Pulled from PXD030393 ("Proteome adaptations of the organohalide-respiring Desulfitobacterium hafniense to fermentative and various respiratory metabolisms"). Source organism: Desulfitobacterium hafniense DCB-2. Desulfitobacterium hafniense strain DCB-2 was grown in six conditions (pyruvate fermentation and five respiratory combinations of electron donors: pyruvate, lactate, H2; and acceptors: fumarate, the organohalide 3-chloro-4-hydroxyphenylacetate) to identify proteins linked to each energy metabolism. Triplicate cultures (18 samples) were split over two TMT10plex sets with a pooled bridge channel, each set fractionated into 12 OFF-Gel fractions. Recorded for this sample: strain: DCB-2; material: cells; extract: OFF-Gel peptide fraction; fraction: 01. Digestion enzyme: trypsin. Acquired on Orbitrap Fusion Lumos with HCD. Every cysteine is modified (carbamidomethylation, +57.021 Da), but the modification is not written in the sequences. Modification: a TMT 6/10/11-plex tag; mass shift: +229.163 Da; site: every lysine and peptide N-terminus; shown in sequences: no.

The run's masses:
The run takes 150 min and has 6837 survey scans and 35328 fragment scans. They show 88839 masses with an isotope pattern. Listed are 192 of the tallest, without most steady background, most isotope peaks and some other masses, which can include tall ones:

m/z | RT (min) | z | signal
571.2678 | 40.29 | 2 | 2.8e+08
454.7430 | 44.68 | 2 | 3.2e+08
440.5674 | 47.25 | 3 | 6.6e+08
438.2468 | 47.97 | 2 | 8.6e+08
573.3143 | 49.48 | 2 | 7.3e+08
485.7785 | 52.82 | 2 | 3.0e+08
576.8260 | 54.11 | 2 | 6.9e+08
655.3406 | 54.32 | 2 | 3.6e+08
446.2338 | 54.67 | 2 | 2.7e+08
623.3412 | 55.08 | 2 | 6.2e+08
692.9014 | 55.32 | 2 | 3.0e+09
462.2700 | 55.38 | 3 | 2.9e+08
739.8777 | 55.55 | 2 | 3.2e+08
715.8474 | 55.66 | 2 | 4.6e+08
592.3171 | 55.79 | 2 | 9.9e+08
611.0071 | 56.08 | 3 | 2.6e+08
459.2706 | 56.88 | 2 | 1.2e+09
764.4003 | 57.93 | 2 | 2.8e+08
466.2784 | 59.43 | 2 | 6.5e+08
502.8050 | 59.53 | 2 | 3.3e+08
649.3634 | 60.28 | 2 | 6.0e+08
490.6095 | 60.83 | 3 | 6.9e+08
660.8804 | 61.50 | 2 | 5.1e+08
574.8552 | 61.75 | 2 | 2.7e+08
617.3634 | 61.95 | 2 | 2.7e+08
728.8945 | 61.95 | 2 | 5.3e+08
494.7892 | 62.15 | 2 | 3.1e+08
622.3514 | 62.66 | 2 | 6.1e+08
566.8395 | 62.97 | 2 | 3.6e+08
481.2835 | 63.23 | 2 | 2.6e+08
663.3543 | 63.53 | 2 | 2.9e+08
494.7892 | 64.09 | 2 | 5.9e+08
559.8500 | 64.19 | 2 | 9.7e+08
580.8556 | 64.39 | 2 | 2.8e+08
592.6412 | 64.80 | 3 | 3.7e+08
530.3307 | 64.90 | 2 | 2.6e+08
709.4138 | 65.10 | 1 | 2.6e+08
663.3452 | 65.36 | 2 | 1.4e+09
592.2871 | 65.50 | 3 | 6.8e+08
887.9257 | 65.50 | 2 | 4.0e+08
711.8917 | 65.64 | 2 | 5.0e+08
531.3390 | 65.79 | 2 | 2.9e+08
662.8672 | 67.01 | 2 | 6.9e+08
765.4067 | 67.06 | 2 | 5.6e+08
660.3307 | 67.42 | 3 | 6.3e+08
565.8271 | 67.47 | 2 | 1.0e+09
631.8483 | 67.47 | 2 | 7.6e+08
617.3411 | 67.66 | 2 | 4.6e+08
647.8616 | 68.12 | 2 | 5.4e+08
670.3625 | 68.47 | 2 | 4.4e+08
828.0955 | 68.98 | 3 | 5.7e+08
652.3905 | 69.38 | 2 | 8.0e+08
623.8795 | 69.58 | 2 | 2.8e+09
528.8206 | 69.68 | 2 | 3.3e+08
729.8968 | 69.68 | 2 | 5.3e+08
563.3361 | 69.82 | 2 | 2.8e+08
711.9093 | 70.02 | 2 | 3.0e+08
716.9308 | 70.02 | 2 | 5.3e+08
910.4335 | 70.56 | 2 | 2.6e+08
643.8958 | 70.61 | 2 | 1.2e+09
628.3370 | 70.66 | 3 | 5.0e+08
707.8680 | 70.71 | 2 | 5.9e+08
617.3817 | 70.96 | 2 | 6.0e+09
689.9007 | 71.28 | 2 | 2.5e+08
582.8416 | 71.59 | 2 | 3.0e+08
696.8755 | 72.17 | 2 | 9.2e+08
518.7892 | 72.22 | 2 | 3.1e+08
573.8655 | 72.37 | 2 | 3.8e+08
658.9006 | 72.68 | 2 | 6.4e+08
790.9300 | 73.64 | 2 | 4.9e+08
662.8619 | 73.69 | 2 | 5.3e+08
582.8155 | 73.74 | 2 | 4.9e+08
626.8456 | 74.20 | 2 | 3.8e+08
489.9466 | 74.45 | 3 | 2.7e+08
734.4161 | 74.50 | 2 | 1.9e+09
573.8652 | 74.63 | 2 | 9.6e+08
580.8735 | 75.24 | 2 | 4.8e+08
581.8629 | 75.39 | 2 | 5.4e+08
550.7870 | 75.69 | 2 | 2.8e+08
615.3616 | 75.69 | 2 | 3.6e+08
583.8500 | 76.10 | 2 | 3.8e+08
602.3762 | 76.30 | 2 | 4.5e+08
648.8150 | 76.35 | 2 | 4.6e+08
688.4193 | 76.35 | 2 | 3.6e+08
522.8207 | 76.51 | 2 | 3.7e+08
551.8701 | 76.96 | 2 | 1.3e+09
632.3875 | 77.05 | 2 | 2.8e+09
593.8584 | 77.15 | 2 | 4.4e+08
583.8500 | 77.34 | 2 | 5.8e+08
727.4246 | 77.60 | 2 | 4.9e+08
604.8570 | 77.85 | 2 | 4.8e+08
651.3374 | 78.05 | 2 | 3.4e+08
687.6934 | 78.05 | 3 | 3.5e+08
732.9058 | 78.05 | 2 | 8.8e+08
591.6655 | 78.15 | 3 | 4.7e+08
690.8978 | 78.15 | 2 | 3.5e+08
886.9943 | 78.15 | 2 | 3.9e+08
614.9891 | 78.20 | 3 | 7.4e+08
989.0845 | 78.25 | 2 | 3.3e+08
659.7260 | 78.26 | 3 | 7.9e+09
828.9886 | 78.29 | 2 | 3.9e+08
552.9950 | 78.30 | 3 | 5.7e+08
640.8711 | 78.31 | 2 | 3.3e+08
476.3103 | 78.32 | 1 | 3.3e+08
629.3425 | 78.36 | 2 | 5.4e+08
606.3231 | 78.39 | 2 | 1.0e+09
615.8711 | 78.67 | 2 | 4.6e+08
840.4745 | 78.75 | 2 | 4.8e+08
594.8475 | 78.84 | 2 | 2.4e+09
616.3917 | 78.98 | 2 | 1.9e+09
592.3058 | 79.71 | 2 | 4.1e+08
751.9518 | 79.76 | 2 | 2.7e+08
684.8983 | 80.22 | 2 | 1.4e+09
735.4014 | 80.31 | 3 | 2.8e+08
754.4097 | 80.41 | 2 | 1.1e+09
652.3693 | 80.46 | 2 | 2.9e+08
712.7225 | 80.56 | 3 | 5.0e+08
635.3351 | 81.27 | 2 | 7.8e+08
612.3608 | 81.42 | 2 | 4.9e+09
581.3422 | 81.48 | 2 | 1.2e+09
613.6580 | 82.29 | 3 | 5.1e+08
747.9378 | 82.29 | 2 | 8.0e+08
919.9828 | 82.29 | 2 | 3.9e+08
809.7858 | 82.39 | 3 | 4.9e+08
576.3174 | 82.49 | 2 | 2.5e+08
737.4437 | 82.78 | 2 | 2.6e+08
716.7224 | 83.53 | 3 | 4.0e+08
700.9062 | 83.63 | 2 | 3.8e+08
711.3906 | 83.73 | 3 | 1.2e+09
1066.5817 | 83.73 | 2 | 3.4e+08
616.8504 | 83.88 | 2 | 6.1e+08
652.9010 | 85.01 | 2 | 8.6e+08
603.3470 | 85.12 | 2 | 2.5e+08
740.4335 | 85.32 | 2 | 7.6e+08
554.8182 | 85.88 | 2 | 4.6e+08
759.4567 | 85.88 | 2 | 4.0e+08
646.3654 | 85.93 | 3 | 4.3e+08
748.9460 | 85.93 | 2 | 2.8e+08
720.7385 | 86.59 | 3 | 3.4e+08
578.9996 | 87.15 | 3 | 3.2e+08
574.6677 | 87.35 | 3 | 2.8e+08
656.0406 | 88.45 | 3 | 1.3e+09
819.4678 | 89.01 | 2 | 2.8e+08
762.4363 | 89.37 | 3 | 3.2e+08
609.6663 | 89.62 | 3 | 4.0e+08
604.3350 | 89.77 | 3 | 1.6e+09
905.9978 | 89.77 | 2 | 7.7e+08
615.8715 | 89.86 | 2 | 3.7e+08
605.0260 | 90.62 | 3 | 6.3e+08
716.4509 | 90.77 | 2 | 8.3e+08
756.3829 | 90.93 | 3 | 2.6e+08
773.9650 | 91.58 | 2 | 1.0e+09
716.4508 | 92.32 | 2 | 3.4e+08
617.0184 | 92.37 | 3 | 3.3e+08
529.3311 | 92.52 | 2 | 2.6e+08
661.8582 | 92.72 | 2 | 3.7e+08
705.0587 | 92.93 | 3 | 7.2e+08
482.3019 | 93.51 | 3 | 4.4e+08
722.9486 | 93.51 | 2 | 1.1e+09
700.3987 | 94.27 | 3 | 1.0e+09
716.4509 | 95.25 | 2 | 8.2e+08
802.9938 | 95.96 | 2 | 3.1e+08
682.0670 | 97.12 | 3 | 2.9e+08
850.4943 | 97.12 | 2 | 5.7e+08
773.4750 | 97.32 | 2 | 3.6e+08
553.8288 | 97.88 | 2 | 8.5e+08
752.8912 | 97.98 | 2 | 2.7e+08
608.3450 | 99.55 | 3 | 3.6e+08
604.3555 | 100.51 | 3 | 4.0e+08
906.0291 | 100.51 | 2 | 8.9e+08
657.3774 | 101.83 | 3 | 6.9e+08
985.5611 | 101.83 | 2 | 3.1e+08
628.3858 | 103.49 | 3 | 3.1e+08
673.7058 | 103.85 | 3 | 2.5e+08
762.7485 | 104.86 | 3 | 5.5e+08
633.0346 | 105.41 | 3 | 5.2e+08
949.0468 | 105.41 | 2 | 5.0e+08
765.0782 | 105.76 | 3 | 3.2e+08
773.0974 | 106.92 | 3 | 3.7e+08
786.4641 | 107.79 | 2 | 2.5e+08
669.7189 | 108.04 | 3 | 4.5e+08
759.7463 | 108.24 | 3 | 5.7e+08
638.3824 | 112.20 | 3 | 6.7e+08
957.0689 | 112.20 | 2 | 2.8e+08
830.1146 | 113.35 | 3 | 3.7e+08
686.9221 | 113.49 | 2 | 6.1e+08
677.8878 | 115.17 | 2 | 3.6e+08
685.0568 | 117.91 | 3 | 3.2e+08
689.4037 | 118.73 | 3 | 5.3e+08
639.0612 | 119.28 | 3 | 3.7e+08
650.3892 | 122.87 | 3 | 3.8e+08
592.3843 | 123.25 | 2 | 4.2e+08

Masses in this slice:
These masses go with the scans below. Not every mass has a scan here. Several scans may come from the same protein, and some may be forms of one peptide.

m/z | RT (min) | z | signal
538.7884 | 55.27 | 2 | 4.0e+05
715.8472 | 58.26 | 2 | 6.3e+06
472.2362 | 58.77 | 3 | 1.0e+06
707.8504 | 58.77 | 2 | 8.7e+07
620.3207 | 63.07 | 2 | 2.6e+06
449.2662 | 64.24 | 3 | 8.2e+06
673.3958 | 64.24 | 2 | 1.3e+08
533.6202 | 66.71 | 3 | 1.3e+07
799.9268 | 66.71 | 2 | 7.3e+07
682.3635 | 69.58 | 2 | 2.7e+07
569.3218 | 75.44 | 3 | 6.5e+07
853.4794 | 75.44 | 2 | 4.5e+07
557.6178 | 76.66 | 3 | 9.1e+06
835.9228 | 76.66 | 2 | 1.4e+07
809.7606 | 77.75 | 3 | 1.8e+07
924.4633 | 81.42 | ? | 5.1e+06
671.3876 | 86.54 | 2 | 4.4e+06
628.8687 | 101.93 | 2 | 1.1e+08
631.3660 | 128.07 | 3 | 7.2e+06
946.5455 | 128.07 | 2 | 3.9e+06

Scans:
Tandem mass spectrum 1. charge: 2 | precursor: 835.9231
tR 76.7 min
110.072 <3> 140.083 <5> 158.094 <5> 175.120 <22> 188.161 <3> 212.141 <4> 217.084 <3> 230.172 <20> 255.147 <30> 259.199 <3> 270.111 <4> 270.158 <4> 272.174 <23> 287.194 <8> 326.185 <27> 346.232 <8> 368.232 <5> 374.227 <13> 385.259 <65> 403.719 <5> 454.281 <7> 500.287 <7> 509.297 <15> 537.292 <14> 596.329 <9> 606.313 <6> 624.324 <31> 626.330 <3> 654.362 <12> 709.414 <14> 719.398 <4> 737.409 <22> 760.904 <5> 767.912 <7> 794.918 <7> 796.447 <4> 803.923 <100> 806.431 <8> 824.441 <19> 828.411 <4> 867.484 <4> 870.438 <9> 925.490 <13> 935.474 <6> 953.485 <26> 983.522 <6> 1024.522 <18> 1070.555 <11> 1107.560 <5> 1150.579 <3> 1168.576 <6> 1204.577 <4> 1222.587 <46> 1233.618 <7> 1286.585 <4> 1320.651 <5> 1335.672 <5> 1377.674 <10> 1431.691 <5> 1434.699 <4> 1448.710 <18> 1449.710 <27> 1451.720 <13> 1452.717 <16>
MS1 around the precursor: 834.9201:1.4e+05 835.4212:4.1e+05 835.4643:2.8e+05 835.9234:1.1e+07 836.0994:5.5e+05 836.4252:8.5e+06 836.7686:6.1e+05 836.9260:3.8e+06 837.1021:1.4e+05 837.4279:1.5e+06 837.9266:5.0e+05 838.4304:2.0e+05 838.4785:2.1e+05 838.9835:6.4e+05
Fragment assignments: y1 +R at 175.120, y2 +P at 272.174, y3 +L at 385.259, y4 +D at 500.287, b1 +G at 287.194, b2 +S at 374.227, b3 +Y at 537.292, b4 +S at 624.324, b5 +I at 737.409, b6 +S at 824.441, b7 +E at 953.485, b8 +A at 1024.522, b10 +M[Oxidation]D at 1286.585, y1-NH3 at 158.094, y2-NH3 at 255.147, y3-NH3 at 368.232, y6-CH4SO at 654.362, y8-CH4SO at 870.438, y9-CH4SO at 983.522, y10-CH4SO at 1070.555, y11-CH4SO at 1233.618, y12-CH4SO at 1320.651, b4-H2O at 606.313, b5-H2O at 719.398, b6-H2O at 806.431, b7-H2O at 935.474, b9-CH4SO at 1107.560, b10-CH4SO at 1222.587, b11-CH4SO at 1335.672, a1 at 259.199, a2 at 346.232, a3 at 509.297, a4 at 596.329, a5 at 709.414, a6 at 796.447, a7 at 925.490, p-CH4SO^2+ at 803.923, int SE at 217.084, intact tag at 230.172
Proposed peptides:
#1 GSYSISEAM[Oxidation]DLPR - 0.99
Source protein: a variant or close relative of Chaperone protein HtpG (htpG, Q24VT7)

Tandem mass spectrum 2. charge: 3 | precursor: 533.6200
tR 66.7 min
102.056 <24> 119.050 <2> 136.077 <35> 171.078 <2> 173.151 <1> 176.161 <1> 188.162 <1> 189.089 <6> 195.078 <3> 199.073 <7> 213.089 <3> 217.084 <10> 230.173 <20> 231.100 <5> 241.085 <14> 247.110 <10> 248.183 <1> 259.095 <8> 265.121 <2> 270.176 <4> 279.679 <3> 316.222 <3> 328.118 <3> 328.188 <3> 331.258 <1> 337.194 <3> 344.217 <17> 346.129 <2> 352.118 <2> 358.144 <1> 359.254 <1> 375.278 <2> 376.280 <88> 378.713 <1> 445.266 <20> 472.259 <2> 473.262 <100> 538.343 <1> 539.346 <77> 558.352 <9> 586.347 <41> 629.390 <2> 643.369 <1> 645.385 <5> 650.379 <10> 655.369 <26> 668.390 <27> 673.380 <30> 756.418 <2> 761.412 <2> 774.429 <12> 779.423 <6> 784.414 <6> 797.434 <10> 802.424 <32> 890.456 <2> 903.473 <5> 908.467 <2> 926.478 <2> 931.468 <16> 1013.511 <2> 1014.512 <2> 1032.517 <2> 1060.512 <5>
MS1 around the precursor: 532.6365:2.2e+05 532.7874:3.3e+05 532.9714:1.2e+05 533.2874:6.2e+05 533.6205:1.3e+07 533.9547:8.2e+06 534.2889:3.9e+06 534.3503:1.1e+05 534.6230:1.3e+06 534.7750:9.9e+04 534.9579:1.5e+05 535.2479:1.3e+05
Fragment assignments: y1 +K at 376.280, y2 +Y at 539.346, y2^2+ at 270.176, y3 +E at 668.390, y4 +E at 797.434, y5 +E at 926.478, y6 +S at 1013.511, b1 +N at 344.217, b2 +E at 473.262, b3 +I at 586.347, b4 +S at 673.380, b5 +E at 802.424, b6 +E at 931.468, b7 +E at 1060.512, y1-NH3 at 359.254, y3-H2O at 650.379, y4-H2O at 779.423, y5-H2O at 908.467, b4-H2O at 655.369, b5-H2O at 784.414, a1 at 316.222, a2 at 445.266, a3 at 558.352, a4 at 645.385, a5 at 774.429, a6 at 903.473, a7 at 1032.517, int SE-CO at 189.089, int SE-H2O at 199.073, int SE at 217.084, int EE-CO at 231.100, int EE-H2O at 241.085, int EE at 259.095, int SEE-H2O at 328.118, int SEE at 346.129, imm(E) at 102.056, imm(Y) at 136.077, intact tag at 230.173, y6 isotope at 1014.512
Proposed peptides:
#1 NEISEEEYK - 0.99
Source protein: Chaperone protein HtpG (htpG, Q24VT7)

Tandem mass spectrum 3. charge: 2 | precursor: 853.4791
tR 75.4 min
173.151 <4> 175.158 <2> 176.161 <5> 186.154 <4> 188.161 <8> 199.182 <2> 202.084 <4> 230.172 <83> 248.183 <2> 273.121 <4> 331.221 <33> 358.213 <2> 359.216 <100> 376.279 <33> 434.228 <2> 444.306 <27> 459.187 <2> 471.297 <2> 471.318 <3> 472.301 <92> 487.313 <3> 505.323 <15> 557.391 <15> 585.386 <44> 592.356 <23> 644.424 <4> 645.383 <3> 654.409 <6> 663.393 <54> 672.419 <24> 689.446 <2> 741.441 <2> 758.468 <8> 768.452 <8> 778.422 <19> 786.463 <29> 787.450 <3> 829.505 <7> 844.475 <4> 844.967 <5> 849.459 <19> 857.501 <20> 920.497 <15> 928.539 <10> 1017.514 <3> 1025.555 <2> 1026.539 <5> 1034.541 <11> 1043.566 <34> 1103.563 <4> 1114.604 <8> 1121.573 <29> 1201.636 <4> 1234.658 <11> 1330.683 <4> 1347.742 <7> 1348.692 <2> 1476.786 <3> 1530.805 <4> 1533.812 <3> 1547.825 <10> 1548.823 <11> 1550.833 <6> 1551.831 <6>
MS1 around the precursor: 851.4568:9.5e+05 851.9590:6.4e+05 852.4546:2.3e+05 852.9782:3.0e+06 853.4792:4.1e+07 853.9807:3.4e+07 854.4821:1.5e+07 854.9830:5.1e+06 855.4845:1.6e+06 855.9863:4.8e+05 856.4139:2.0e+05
Fragment assignments: y1 +K at 376.279, y2 +E at 505.323, y3 +S at 592.356, y4 +A at 663.393, y5 +D at 778.422, y6 +A at 849.459, y7 +A at 920.497, y8 +N at 1034.541, y9 +S at 1121.573, y10 +I at 1234.658, y11 +L at 1347.742, b1 +E at 359.216, b2 +L at 472.301, b3 +I at 585.386, b4 +S at 672.419, b5 +N at 786.463, b6 +A at 857.501, b7 +A at 928.539, b8 +D at 1043.566, b9 +A at 1114.604, b10 +S at 1201.636, b11 +E at 1330.683, y2-H2O at 487.313, y4-H2O at 645.383, y8-NH3 at 1017.514, y9-H2O at 1103.563, b4-H2O at 654.409, b5-H2O at 768.452, b8-H2O at 1025.555, b8-NH3 at 1026.539, a1 at 331.221, a2 at 444.306, a3 at 557.391, a4 at 644.424, a5 at 758.468, a6 at 829.505, p-H2O^2+ at 844.475, p-NH3^2+ at 844.967, int SN at 202.084, int SNA at 273.121, intact tag at 230.172
Proposed peptides:
#1 ELISNAADASEK - 0.99
Source protein: Chaperone protein HtpG (htpG, Q24VT7)

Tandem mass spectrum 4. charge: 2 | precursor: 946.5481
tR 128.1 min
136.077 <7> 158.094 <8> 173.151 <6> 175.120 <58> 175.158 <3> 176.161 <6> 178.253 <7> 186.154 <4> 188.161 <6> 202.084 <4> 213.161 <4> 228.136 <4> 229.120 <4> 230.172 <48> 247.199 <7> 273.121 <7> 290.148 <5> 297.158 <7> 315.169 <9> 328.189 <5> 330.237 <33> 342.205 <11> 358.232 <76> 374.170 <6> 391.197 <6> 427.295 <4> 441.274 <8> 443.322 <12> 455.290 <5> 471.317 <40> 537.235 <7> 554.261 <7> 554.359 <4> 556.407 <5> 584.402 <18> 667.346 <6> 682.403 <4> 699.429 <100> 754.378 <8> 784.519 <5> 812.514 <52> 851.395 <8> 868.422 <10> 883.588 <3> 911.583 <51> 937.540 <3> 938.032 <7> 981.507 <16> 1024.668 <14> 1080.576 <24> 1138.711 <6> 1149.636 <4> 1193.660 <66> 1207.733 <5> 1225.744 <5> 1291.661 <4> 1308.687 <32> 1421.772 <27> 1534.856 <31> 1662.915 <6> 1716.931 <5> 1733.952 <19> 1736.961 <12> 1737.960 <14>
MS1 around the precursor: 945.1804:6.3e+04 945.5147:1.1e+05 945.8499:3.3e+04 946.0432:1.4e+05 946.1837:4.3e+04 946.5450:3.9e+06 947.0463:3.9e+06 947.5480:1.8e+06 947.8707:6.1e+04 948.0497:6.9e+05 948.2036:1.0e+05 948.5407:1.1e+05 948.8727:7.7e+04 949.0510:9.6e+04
Fragment assignments: y1 +R at 175.120, y2 +D at 290.148, y3 +T at 391.197, y4 +Y at 554.261, y5 +L at 667.346, y6 +S at 754.378, y7 +N at 868.422, y8 +I at 981.507, y9 +V at 1080.576, y10 +I at 1193.660, y11 +D at 1308.687, y12 +L at 1421.772, y13 +L at 1534.856, b1 +Q at 358.232, b2 +L at 471.317, b3 +L at 584.402, b4 +D at 699.429, b5 +I at 812.514, b6 +V at 911.583, b7 +I at 1024.668, b8 +N at 1138.711, b9 +S at 1225.744, y1-NH3 at 158.094, y2-NH3 at 273.121, y3-NH3 at 374.170, y4-NH3 at 537.235, y7-NH3 at 851.395, y11-NH3 at 1291.661, b4-NH3 at 682.403, b9-H2O at 1207.733, a1 at 330.237, a2 at 443.322, a3 at 556.407, a5 at 784.519, a6 at 883.588, p-H2O^2+ at 937.540, p-NH3^2+ at 938.032, int NS at 202.084, int IV at 213.161, int IN at 228.136, int LD at 229.120, int INS-H2O at 297.158, int INS at 315.169, int DIV at 328.189, int LLD at 342.205, int LDIV at 441.274, int LLDI at 455.290, imm(Y) at 136.077, intact tag at 230.172
Proposed peptides:
#1 QLLDIVINSLYTDR - 0.99
Source protein: Chaperone protein HtpG (htpG, Q24VT7)

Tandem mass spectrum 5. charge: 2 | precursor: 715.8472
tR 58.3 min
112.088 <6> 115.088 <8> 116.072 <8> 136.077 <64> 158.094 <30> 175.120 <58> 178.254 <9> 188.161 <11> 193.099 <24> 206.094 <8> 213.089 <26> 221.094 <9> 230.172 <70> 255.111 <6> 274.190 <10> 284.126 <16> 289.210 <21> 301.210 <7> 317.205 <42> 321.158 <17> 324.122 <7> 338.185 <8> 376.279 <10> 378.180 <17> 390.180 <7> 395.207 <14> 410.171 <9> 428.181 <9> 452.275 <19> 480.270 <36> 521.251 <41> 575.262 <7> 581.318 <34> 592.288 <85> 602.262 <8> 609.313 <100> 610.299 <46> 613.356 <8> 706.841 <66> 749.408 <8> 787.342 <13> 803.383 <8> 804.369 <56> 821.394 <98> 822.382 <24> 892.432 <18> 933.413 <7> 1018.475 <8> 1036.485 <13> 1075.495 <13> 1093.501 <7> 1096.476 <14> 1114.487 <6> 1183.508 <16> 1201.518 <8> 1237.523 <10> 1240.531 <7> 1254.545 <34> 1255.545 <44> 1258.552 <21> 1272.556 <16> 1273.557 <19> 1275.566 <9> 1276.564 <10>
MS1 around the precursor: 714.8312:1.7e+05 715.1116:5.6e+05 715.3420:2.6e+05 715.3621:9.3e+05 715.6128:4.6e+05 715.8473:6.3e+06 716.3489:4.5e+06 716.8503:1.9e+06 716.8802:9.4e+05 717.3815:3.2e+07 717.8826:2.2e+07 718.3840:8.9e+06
Fragment assignments: -
Proposed peptides: unidentified

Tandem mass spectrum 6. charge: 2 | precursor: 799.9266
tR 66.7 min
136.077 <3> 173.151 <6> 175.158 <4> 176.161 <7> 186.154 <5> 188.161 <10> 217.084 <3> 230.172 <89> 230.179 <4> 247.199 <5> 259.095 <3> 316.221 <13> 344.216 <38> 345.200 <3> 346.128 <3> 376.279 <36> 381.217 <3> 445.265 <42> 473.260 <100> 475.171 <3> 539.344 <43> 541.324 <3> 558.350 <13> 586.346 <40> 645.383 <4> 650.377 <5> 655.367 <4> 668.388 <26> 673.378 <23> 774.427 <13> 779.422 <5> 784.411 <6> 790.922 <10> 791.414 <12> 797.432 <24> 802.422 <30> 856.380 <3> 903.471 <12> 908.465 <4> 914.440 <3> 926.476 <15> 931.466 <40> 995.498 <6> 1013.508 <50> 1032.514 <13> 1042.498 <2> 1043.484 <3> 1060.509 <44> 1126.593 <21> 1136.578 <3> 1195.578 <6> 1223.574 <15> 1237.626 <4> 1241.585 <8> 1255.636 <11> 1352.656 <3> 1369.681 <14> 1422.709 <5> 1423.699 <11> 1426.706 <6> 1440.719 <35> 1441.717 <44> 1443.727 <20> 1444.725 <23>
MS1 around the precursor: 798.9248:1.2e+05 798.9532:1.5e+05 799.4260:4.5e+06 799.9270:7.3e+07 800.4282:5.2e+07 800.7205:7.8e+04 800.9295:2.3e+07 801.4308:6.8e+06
Same neutral mass as scan 2, at another charge and at about the same time. Recurring here: scan 2's b6, b7, y1, y2, y3, y4, y5 and y6.
Fragment assignments: y1 +K at 376.279, y2 +Y at 539.344, y3 +E at 668.388, y4 +E at 797.432, y5 +E at 926.476, y6 +S at 1013.508, y7 +I at 1126.593, y8 +E at 1255.636, b1 +N at 344.216, b2 +E at 473.260, b3 +I at 586.346, b4 +S at 673.378, b5 +E at 802.422, b6 +E at 931.466, b7 +E at 1060.509, b8 +Y at 1223.574, y3-H2O at 650.377, y4-H2O at 779.422, y5-H2O at 908.465, y6-H2O at 995.498, y8-H2O at 1237.626, b4-H2O at 655.367, b5-H2O at 784.411, b6-NH3 at 914.440, b7-H2O at 1042.498, b7-NH3 at 1043.484, a1 at 316.221, a2 at 445.265, a3 at 558.350, a4 at 645.383, a5 at 774.427, a6 at 903.471, a7 at 1032.514, a8 at 1195.578, p-H2O^2+ at 790.922, p-NH3^2+ at 791.414, int SE at 217.084, int EE at 259.095, int SEE at 346.128, int SEEE at 475.171, imm(Y) at 136.077, intact tag at 230.172
Proposed peptides:
#1 NEISEEEYK - 0.99
Source protein: Chaperone protein HtpG (htpG, Q24VT7)

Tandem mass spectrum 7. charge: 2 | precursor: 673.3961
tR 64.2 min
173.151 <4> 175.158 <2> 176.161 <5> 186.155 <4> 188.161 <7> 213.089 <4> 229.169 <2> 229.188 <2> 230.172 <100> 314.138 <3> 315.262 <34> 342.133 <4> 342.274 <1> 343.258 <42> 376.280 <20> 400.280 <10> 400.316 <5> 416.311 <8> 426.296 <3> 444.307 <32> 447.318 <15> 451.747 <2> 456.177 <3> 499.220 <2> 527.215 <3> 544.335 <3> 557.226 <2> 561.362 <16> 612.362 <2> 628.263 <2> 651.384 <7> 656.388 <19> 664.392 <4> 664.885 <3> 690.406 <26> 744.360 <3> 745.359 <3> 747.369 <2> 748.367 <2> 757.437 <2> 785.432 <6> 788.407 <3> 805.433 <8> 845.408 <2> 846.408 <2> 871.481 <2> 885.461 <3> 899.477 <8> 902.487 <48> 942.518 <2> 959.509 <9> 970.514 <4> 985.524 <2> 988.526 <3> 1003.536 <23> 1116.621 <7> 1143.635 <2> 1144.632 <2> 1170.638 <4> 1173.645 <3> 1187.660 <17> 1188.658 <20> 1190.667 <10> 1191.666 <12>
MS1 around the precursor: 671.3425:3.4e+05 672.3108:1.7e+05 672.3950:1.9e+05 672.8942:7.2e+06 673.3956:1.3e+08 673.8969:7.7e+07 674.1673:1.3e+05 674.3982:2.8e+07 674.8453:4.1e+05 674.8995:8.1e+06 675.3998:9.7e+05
Fragment assignments: y1 +K at 376.280, y2 +A at 447.318, y3 +N at 561.362, y4 +E at 690.406, y5 +D at 805.433, y6 +P at 902.487, y6^2+ at 451.747, y7 +T at 1003.536, b1 +I at 343.258, b2 +T at 444.307, b4 +PD at 656.388, b5 +E at 785.432, b6 +N at 899.477, b7 +A at 970.514, y3-NH3 at 544.335, y5-NH3 at 788.407, y6-NH3 at 885.461, y7-H2O at 985.524, b2-H2O at 426.296, a1 at 315.262, a2 at 416.311, a5 at 757.437, a6 at 871.481, a7 at 942.518, p-H2O^2+ at 664.392, p-NH3^2+ at 664.885, int PD at 213.089, int TPD at 314.138, int PDE at 342.133, int PDEN at 456.177, int PDENA at 527.215, intact tag at 230.172
Proposed peptides:
#1 ITPDENAK - 0.99
Source protein: Chaperone protein HtpG (htpG, Q24VT7)

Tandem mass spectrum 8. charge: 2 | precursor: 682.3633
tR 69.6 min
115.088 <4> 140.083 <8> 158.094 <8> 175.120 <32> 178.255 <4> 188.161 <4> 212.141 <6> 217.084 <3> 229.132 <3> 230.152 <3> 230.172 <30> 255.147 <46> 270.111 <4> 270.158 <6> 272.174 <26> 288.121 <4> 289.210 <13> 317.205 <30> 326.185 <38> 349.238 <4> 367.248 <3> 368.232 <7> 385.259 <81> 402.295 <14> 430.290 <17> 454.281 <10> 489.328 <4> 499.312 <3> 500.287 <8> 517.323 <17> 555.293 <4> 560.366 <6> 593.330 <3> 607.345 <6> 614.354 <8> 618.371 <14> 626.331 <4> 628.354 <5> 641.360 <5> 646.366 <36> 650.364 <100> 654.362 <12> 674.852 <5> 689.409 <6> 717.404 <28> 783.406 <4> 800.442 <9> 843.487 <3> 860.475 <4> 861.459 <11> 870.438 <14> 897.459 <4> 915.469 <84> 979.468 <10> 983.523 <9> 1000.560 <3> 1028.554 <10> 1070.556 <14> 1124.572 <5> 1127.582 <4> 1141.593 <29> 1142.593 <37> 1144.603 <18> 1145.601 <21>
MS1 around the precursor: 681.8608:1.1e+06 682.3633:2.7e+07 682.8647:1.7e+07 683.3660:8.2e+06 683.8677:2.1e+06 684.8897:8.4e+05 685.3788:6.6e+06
Against scan 1, this peptide measures about 307.12 Da lighter. Recurring here: scan 1's y1, y2, y3 and y4. Moved by the same mass: that scan's b4 to 317.205 (b1 here), b5 to 430.290 (b2 here), b6 to 517.323 (b3 here), b7 to 646.366 (b4 here), b8 to 717.404 (b5 here).
Fragment assignments: y1 +R at 175.120, y2 +P at 272.174, y3 +L at 385.259, y4 +D at 500.287, b1 +S at 317.205, b2 +I at 430.290, b3 +S at 517.323, b4 +E at 646.366, b5 +A at 717.404, b7 +M[Oxidation]D at 979.468, y1-NH3 at 158.094, y2-NH3 at 255.147, y3-H2O at 367.248, y3-NH3 at 368.232, y6-CH4SO at 654.362, y7-CH4SO at 783.406, y8-CH4SO at 870.438, y9-CH4SO at 983.523, b3-H2O at 499.312, b4-H2O at 628.354, b6-CH4SO at 800.442, b7-CH4SO at 915.469, b8-CH4SO at 1028.554, a1 at 289.210, a2 at 402.295, a3 at 489.328, a4 at 618.371, a5 at 689.409, p-CH4SO^2+ at 650.364, int SEA-H2O at 270.111, int SEA at 288.121, intact tag at 230.172
Proposed peptides:
#1 SISEAM[Oxidation]DLPR - 0.99
Source protein: a variant or close relative of Chaperone protein HtpG (htpG, Q24VT7)

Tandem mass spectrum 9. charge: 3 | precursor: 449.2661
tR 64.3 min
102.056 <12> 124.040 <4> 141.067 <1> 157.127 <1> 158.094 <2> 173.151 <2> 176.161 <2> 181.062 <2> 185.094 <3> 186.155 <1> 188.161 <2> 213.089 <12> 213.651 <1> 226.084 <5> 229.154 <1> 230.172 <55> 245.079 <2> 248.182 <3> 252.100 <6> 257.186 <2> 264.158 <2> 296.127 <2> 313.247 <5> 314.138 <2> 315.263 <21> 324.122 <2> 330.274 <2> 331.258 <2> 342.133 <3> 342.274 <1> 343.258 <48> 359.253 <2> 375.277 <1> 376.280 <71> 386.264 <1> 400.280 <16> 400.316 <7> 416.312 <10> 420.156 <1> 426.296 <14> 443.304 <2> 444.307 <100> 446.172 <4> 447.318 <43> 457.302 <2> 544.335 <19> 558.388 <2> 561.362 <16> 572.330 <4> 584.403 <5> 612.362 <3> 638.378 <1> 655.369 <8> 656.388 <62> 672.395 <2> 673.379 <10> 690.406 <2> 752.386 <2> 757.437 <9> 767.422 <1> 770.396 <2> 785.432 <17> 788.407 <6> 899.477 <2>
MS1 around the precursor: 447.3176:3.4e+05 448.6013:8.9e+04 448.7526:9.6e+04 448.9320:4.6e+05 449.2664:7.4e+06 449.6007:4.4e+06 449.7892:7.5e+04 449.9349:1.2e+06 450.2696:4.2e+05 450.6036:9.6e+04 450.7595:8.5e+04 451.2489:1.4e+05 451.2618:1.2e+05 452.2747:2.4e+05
Same neutral mass as scan 7, at another charge and at about the same time. Shared peaks include that scan's b2, b4, b5, b6, y1, y2, y3 and y4.
Fragment assignments: y1 +K at 376.280, y2 +A at 447.318, y3 +N at 561.362, y4 +E at 690.406, b1 +I at 343.258, b2 +T at 444.307, b4 +PD at 656.388, b5 +E at 785.432, b6 +N at 899.477, y1-NH3 at 359.253, y3-NH3 at 544.335, y4-H2O at 672.395, y4-NH3 at 673.379, y5-NH3 at 788.407, b2-H2O at 426.296, b4-H2O at 638.378, b5-H2O at 767.422, a1 at 315.263, a2 at 416.312, a5 at 757.437, int PD-CO at 185.094, int PD at 213.089, int DE at 245.079, int TPD-H2O at 296.127, int TPD at 314.138, int PDE-H2O at 324.122, int PDE at 342.133, imm(E) at 102.056, intact tag at 230.172
Proposed peptides:
#1 ITPDENAK - 0.99
Source protein: Chaperone protein HtpG (htpG, Q24VT7)

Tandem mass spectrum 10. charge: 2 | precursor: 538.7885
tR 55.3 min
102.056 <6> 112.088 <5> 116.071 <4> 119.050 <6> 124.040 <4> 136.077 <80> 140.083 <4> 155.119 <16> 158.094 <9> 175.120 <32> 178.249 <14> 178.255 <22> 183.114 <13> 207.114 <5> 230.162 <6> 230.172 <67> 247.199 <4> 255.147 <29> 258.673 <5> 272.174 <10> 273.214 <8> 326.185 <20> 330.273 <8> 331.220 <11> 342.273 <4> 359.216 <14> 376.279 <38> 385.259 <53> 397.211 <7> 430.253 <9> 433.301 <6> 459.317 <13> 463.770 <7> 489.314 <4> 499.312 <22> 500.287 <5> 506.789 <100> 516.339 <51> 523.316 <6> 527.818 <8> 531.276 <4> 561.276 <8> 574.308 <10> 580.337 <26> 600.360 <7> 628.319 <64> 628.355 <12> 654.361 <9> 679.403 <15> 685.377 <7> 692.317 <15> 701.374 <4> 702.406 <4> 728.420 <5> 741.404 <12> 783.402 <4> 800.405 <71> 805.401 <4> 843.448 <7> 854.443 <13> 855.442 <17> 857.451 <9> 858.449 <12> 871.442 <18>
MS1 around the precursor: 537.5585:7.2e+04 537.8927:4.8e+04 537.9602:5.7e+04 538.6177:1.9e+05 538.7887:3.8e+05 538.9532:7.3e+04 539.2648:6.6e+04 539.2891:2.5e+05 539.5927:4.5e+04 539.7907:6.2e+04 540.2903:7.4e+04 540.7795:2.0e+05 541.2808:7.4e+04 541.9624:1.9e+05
Relative to scan 8, this peptide measures about 287.15 Da lighter. Recurring here: scan 8's y1, y2, y3 and y4. Moved by the same mass: scan 8's b4 to 359.216 (b1 here), b5 to 430.253 (b2 here), b7 to 692.317 (b4 here).
Fragment assignments: y1 +R at 175.120, y2 +P at 272.174, y3 +L at 385.259, y4 +D at 500.287, b1 +E at 359.216, b2 +A at 430.253, b4 +M[Oxidation]D at 692.317, b5 +L at 805.401, y1-NH3 at 158.094, y2-NH3 at 255.147, y6-CH4SO at 654.361, b4-CH4SO at 628.319, b5-CH4SO at 741.404, a1 at 331.220, p-CH4SO^2+ at 506.789, imm(E) at 102.056, imm(R-NH3) at 112.088, intact tag at 230.172
Proposed peptides:
#1 EAM[Oxidation]DLPR - 0.99
Source protein: a variant or close relative of Chaperone protein HtpG (htpG, Q24VT7)

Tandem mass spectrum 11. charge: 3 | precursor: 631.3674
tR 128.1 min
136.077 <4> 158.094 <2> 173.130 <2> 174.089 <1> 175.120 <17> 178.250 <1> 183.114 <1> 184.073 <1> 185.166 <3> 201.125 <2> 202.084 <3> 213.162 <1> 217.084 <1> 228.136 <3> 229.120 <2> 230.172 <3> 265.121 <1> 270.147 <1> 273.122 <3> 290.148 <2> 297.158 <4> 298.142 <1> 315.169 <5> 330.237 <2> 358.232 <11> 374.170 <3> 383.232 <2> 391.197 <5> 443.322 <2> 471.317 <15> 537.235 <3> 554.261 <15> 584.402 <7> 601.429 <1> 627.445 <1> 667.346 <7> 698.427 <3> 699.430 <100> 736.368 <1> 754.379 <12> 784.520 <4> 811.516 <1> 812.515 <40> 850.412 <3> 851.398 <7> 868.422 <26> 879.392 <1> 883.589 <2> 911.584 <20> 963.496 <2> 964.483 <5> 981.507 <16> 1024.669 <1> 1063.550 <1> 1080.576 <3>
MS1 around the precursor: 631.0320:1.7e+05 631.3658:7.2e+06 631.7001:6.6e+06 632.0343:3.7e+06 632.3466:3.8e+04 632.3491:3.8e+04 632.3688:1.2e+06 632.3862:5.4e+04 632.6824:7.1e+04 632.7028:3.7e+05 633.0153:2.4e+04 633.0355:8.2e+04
The same neutral mass as scan 4, in a different charge state and at about the same time. The peaks in common include that scan's y2, y3, y4, y5, y6, y7, y8 and y9.
Fragment assignments: y1 +R at 175.120, y2 +D at 290.148, y3 +T at 391.197, y4 +Y at 554.261, y5 +L at 667.346, y6 +S at 754.379, y7 +N at 868.422, y8 +I at 981.507, y9 +V at 1080.576, b1 +Q at 358.232, b2 +L at 471.317, b3 +L at 584.402, b4 +D at 699.430, b5 +I at 812.515, b6 +V at 911.584, b7 +I at 1024.669, y1-NH3 at 158.094, y2-NH3 at 273.122, y3-NH3 at 374.170, y4-NH3 at 537.235, y6-H2O at 736.368, y7-H2O at 850.412, y7-NH3 at 851.398, y8-H2O at 963.496, y8-NH3 at 964.483, y9-NH3 at 1063.550, a1 at 330.237, a2 at 443.322, a5 at 784.520, a6 at 883.589, int SL-CO at 173.130, int NS-CO at 174.089, int SL-H2O at 183.114, int NS-H2O at 184.073, int IV-CO at 185.166, int SL at 201.125, int NS at 202.084, int IV at 213.162, int TD at 217.084, int IN at 228.136, int LD at 229.120, int YT at 265.121, int INS-H2O at 297.158, int INS at 315.169, imm(Y) at 136.077, intact tag at 230.172
Proposed peptides:
#1 QLLDIVINSLYTDR - 0.99
Source protein: Chaperone protein HtpG (htpG, Q24VT7)

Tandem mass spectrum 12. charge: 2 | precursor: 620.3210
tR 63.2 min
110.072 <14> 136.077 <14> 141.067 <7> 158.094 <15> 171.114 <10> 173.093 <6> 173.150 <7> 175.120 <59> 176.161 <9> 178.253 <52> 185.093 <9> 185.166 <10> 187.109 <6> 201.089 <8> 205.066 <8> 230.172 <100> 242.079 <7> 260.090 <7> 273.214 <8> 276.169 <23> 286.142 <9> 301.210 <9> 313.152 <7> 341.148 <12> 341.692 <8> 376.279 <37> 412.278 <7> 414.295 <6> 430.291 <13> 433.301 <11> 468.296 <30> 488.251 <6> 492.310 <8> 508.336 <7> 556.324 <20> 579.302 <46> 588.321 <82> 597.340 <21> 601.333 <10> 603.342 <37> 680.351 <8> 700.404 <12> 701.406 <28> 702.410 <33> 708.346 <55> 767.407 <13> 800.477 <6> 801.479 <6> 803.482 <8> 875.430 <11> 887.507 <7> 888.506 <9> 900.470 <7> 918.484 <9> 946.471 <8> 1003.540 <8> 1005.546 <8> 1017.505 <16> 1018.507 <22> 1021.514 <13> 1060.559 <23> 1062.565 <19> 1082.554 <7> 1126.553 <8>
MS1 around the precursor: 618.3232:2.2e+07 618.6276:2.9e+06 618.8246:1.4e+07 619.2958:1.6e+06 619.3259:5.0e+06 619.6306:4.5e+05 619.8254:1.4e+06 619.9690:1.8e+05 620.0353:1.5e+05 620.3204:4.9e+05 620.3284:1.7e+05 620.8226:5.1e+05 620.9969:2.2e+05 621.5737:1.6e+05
Fragment assignments: y1 +R at 175.120, b1 +A at 301.210, b3 +YD at 579.302, b4 +E at 708.346, b6 +PL at 918.484, y1-NH3 at 158.094, y4-CH4SO at 468.296, y5-CH4SO at 597.340, y7-CH4SO at 875.430, b6-H2O at 900.470, a1 at 273.214, a4 at 680.351, p-CH4SO^2+ at 588.321, imm(Y) at 136.077, intact tag at 230.172
Proposed peptides:
#1 AYDEPLM[Oxidation]R - 0.98
Source protein: Chaperone protein HtpG (htpG, Q24VT7)

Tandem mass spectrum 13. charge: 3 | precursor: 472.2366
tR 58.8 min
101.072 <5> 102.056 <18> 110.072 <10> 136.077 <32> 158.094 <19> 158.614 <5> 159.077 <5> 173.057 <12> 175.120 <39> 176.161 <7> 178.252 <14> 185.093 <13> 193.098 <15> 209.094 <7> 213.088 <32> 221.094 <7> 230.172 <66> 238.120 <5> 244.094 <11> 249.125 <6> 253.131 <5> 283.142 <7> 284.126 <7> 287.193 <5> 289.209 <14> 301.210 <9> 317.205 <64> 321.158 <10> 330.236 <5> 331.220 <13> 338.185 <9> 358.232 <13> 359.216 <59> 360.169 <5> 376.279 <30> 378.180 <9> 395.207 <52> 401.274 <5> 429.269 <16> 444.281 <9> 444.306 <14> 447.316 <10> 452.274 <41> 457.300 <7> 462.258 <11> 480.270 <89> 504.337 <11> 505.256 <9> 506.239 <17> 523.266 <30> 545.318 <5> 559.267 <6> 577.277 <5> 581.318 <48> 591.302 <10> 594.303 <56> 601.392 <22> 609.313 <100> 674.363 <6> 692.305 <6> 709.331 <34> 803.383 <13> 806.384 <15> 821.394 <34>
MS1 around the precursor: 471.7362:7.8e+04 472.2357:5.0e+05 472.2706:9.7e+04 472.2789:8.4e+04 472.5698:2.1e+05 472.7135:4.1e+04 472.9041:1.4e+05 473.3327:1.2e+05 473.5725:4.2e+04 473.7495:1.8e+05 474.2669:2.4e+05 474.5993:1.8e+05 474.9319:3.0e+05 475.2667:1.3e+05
Fragment assignments: y1 +R at 175.120, y2 +Y at 338.185, y3 +G at 395.207, y4 +Q at 523.266, y5 +A at 594.303, y6 +D at 709.331, y7 +P at 806.384, b1 +S at 317.205, b2 +Y at 480.270, b3 +E at 609.313, b5 +PD at 821.394, y1-NH3 at 158.094, y2-NH3 at 321.158, y3-NH3 at 378.180, y4-H2O at 505.256, y4-NH3 at 506.239, y5-NH3 at 577.277, y6-NH3 at 692.305, b2-H2O at 462.258, b3-H2O at 591.302, b5-H2O at 803.383, a1 at 289.209, a2 at 452.274, a3 at 581.318, int PD-CO at 185.093, int GY-CO at 193.098, int PD at 213.088, int GY at 221.094, int PDA at 284.126, imm(Q) at 101.072, imm(E) at 102.056, imm(Y) at 136.077, intact tag at 230.172
Proposed peptides:
#1 SYEPDAQGYR - 0.99
Source protein: Chaperone protein HtpG (htpG, Q24VT7)

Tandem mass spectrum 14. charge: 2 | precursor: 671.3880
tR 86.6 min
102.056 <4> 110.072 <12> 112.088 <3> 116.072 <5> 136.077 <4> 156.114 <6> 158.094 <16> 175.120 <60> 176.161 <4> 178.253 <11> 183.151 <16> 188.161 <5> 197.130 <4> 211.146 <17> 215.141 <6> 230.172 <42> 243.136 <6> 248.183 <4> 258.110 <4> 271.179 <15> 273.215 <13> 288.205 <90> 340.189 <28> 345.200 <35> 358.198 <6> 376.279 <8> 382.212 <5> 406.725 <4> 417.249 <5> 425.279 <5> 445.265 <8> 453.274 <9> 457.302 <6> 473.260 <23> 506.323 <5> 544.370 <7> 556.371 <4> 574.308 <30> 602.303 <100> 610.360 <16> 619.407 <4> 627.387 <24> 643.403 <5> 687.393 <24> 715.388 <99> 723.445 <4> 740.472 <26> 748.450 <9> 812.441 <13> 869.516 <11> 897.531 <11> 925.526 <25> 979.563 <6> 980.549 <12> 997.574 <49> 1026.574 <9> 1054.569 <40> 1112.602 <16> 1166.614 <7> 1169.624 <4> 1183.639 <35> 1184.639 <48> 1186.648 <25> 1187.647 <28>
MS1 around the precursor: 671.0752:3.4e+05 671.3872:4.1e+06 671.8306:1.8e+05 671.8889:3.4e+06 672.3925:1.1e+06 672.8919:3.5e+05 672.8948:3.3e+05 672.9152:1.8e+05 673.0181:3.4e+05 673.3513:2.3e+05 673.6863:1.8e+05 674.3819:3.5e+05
Fragment assignments: y1 +R at 175.120, y2 +I at 288.205, y3 +E at 417.249, y5 +PL at 627.387, y6 +L at 740.472, y7 +E at 869.516, y8 +Q at 997.574, b1 +D at 345.200, b2 +Q at 473.260, b3 +E at 602.303, b4 +L at 715.388, b5 +P at 812.441, b6 +L at 925.526, b7 +E at 1054.569, y1-NH3 at 158.094, y2-NH3 at 271.179, y5-NH3 at 610.360, y6-NH3 at 723.445, y8-H2O at 979.563, y8-NH3 at 980.549, a2 at 445.265, a3 at 574.308, a4 at 687.393, a6 at 897.531, a7 at 1026.574, int LP-CO at 183.151, int LP at 211.146, int EL-CO at 215.141, int EL at 243.136, int QE at 258.110, int ELP at 340.189, int ELPL at 453.274, imm(E) at 102.056, imm(R-NH3) at 112.088, intact tag at 230.172
Proposed peptides:
#1 DQELPLEIR - 0.99
Source protein: Chaperone protein HtpG (htpG, Q24VT7)

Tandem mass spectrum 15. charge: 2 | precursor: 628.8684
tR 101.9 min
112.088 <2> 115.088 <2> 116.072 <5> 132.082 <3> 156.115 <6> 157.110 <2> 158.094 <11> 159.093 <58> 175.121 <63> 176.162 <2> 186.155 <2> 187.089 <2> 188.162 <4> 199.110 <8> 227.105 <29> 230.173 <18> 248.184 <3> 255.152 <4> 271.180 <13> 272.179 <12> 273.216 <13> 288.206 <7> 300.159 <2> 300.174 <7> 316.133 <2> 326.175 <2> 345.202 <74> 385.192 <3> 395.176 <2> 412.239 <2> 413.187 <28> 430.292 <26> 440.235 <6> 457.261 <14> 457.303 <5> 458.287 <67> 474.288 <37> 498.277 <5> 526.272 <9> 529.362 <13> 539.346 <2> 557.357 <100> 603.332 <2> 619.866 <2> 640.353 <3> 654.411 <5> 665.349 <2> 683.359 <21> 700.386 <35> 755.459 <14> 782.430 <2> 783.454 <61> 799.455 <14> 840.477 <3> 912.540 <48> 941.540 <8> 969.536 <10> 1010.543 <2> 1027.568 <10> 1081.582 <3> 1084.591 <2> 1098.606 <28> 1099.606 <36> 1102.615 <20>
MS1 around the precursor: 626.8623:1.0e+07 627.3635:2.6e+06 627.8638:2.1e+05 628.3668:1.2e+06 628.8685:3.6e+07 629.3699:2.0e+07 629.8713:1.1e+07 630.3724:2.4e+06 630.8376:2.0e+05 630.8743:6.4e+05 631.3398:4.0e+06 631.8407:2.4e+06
Fragment assignments: y1 +R at 175.121, y2 +L at 288.206, y3 +W at 474.288, y4 +E at 603.332, y5 +P at 700.386, y6 +V at 799.455, y7 +I at 912.540, b1 +D at 345.202, b2 +I at 458.287, b3 +V at 557.357, b4 +P at 654.411, b5 +E at 783.454, b6 +W at 969.536, y1-H2O at 157.110, y1-NH3 at 158.094, y2-NH3 at 271.180, y3-NH3 at 457.261, y5-NH3 at 683.359, y6-NH3 at 782.430, b3-H2O at 539.346, a2 at 430.292, a3 at 529.362, a5 at 755.459, a6 at 941.540, p-H2O^2+ at 619.866, int PE-CO at 199.110, int PE at 227.105, int WL-CO at 272.179, int WL at 300.174, int EW at 316.133, int VPE at 326.175, int PEW-H2O at 395.176, int PEW at 413.187, int PEWL at 526.272, imm(R-NH3) at 112.088, imm(W) at 159.093, intact tag at 230.173
Proposed peptides:
#1 DIVPEWLR - 0.99
Source protein: Chaperone protein HtpG (htpG, Q24VT7)

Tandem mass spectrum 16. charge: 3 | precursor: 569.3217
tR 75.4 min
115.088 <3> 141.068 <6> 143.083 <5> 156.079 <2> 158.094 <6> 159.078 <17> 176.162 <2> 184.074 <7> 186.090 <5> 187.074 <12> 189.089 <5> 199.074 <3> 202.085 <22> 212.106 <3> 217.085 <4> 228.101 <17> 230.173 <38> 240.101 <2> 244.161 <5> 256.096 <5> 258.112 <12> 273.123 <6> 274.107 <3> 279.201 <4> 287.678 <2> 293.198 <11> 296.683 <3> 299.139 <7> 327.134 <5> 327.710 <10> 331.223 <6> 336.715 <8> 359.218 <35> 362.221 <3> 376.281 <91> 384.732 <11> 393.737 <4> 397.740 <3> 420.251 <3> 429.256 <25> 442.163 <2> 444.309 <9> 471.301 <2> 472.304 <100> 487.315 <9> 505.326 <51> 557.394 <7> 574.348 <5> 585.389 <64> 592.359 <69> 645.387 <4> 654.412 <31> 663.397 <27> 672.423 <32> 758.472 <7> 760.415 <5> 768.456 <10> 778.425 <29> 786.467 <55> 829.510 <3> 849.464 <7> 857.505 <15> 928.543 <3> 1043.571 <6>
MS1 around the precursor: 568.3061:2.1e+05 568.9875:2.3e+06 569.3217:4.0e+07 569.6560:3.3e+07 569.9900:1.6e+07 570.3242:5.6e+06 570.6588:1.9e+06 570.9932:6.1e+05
The same neutral mass as scan 3, in a different charge state and at about the same time. Shared peaks include that scan's b7, b8, y1, y2, y3, y4, y5 and y6.
Fragment assignments: y1 +K at 376.281, y2 +E at 505.326, y3 +S at 592.359, y3^2+ at 296.683, y4 +A at 663.397, y5 +D at 778.425, y6 +A at 849.464, b1 +E at 359.218, b2 +L at 472.304, b3 +I at 585.389, b4 +S at 672.423, b5 +N at 786.467, b6 +A at 857.505, b7 +A at 928.543, b8 +D at 1043.571, y2-H2O at 487.315, y2-H2O^2+ at 244.161, y3-H2O at 574.348, y3-H2O^2+ at 287.678, y4-H2O at 645.387, y5-H2O at 760.415, b4-H2O at 654.412, b5-H2O at 768.456, a1 at 331.223, a2 at 444.309, a3 at 557.394, a5 at 758.472, a6 at 829.510, int AA-CO at 115.088, int AS-H2O at 141.068, int AA at 143.083, int NA-CO at 158.094, int AS at 159.078, int SN-H2O at 184.074, int NA at 186.090, int AD at 187.074, int SE-CO at 189.089, int SE-H2O at 199.074, int SN at 202.085, int SE at 217.085, int DAS-H2O at 256.096, int AAD at 258.112, int SNA at 273.123, int DAS at 274.107, intact tag at 230.173
Proposed peptides:
#1 ELISNAADASEK - 0.99
Source protein: Chaperone protein HtpG (htpG, Q24VT7)

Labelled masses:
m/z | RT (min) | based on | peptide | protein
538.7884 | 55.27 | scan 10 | EAM[Oxidation]DLPR | a variant or close relative of htpG
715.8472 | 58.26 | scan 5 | unassigned | -
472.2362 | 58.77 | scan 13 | SYEPDAQGYR | htpG
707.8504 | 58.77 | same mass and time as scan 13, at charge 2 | SYEPDAQGYR | htpG
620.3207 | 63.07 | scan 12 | AYDEPLM[Oxidation]R | htpG
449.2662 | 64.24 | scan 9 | ITPDENAK | htpG
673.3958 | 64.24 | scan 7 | ITPDENAK | htpG
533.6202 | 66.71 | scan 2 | NEISEEEYK | htpG
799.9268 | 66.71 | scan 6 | NEISEEEYK | htpG
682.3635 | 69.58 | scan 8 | SISEAM[Oxidation]DLPR | a variant or close relative of htpG
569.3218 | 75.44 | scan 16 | ELISNAADASEK | htpG
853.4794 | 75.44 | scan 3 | ELISNAADASEK | htpG
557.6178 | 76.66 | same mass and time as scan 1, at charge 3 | GSYSISEAM[Oxidation]DLPR | a variant or close relative of htpG
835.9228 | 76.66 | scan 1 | GSYSISEAM[Oxidation]DLPR | a variant or close relative of htpG
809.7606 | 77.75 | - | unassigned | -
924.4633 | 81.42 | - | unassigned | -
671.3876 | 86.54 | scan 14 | DQELPLEIR | htpG
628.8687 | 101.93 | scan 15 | DIVPEWLR | htpG
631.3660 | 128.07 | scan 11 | QLLDIVINSLYTDR | htpG
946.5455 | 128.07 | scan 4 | QLLDIVINSLYTDR | htpG

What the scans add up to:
- Scans 1, 2, 3, 4, 6, 7, 8, 9, 10, 11, 12, 13, 14, 15 and 16: 11 peptides of Chaperone protein HtpG (htpG, Q24VT7) or of its close relatives.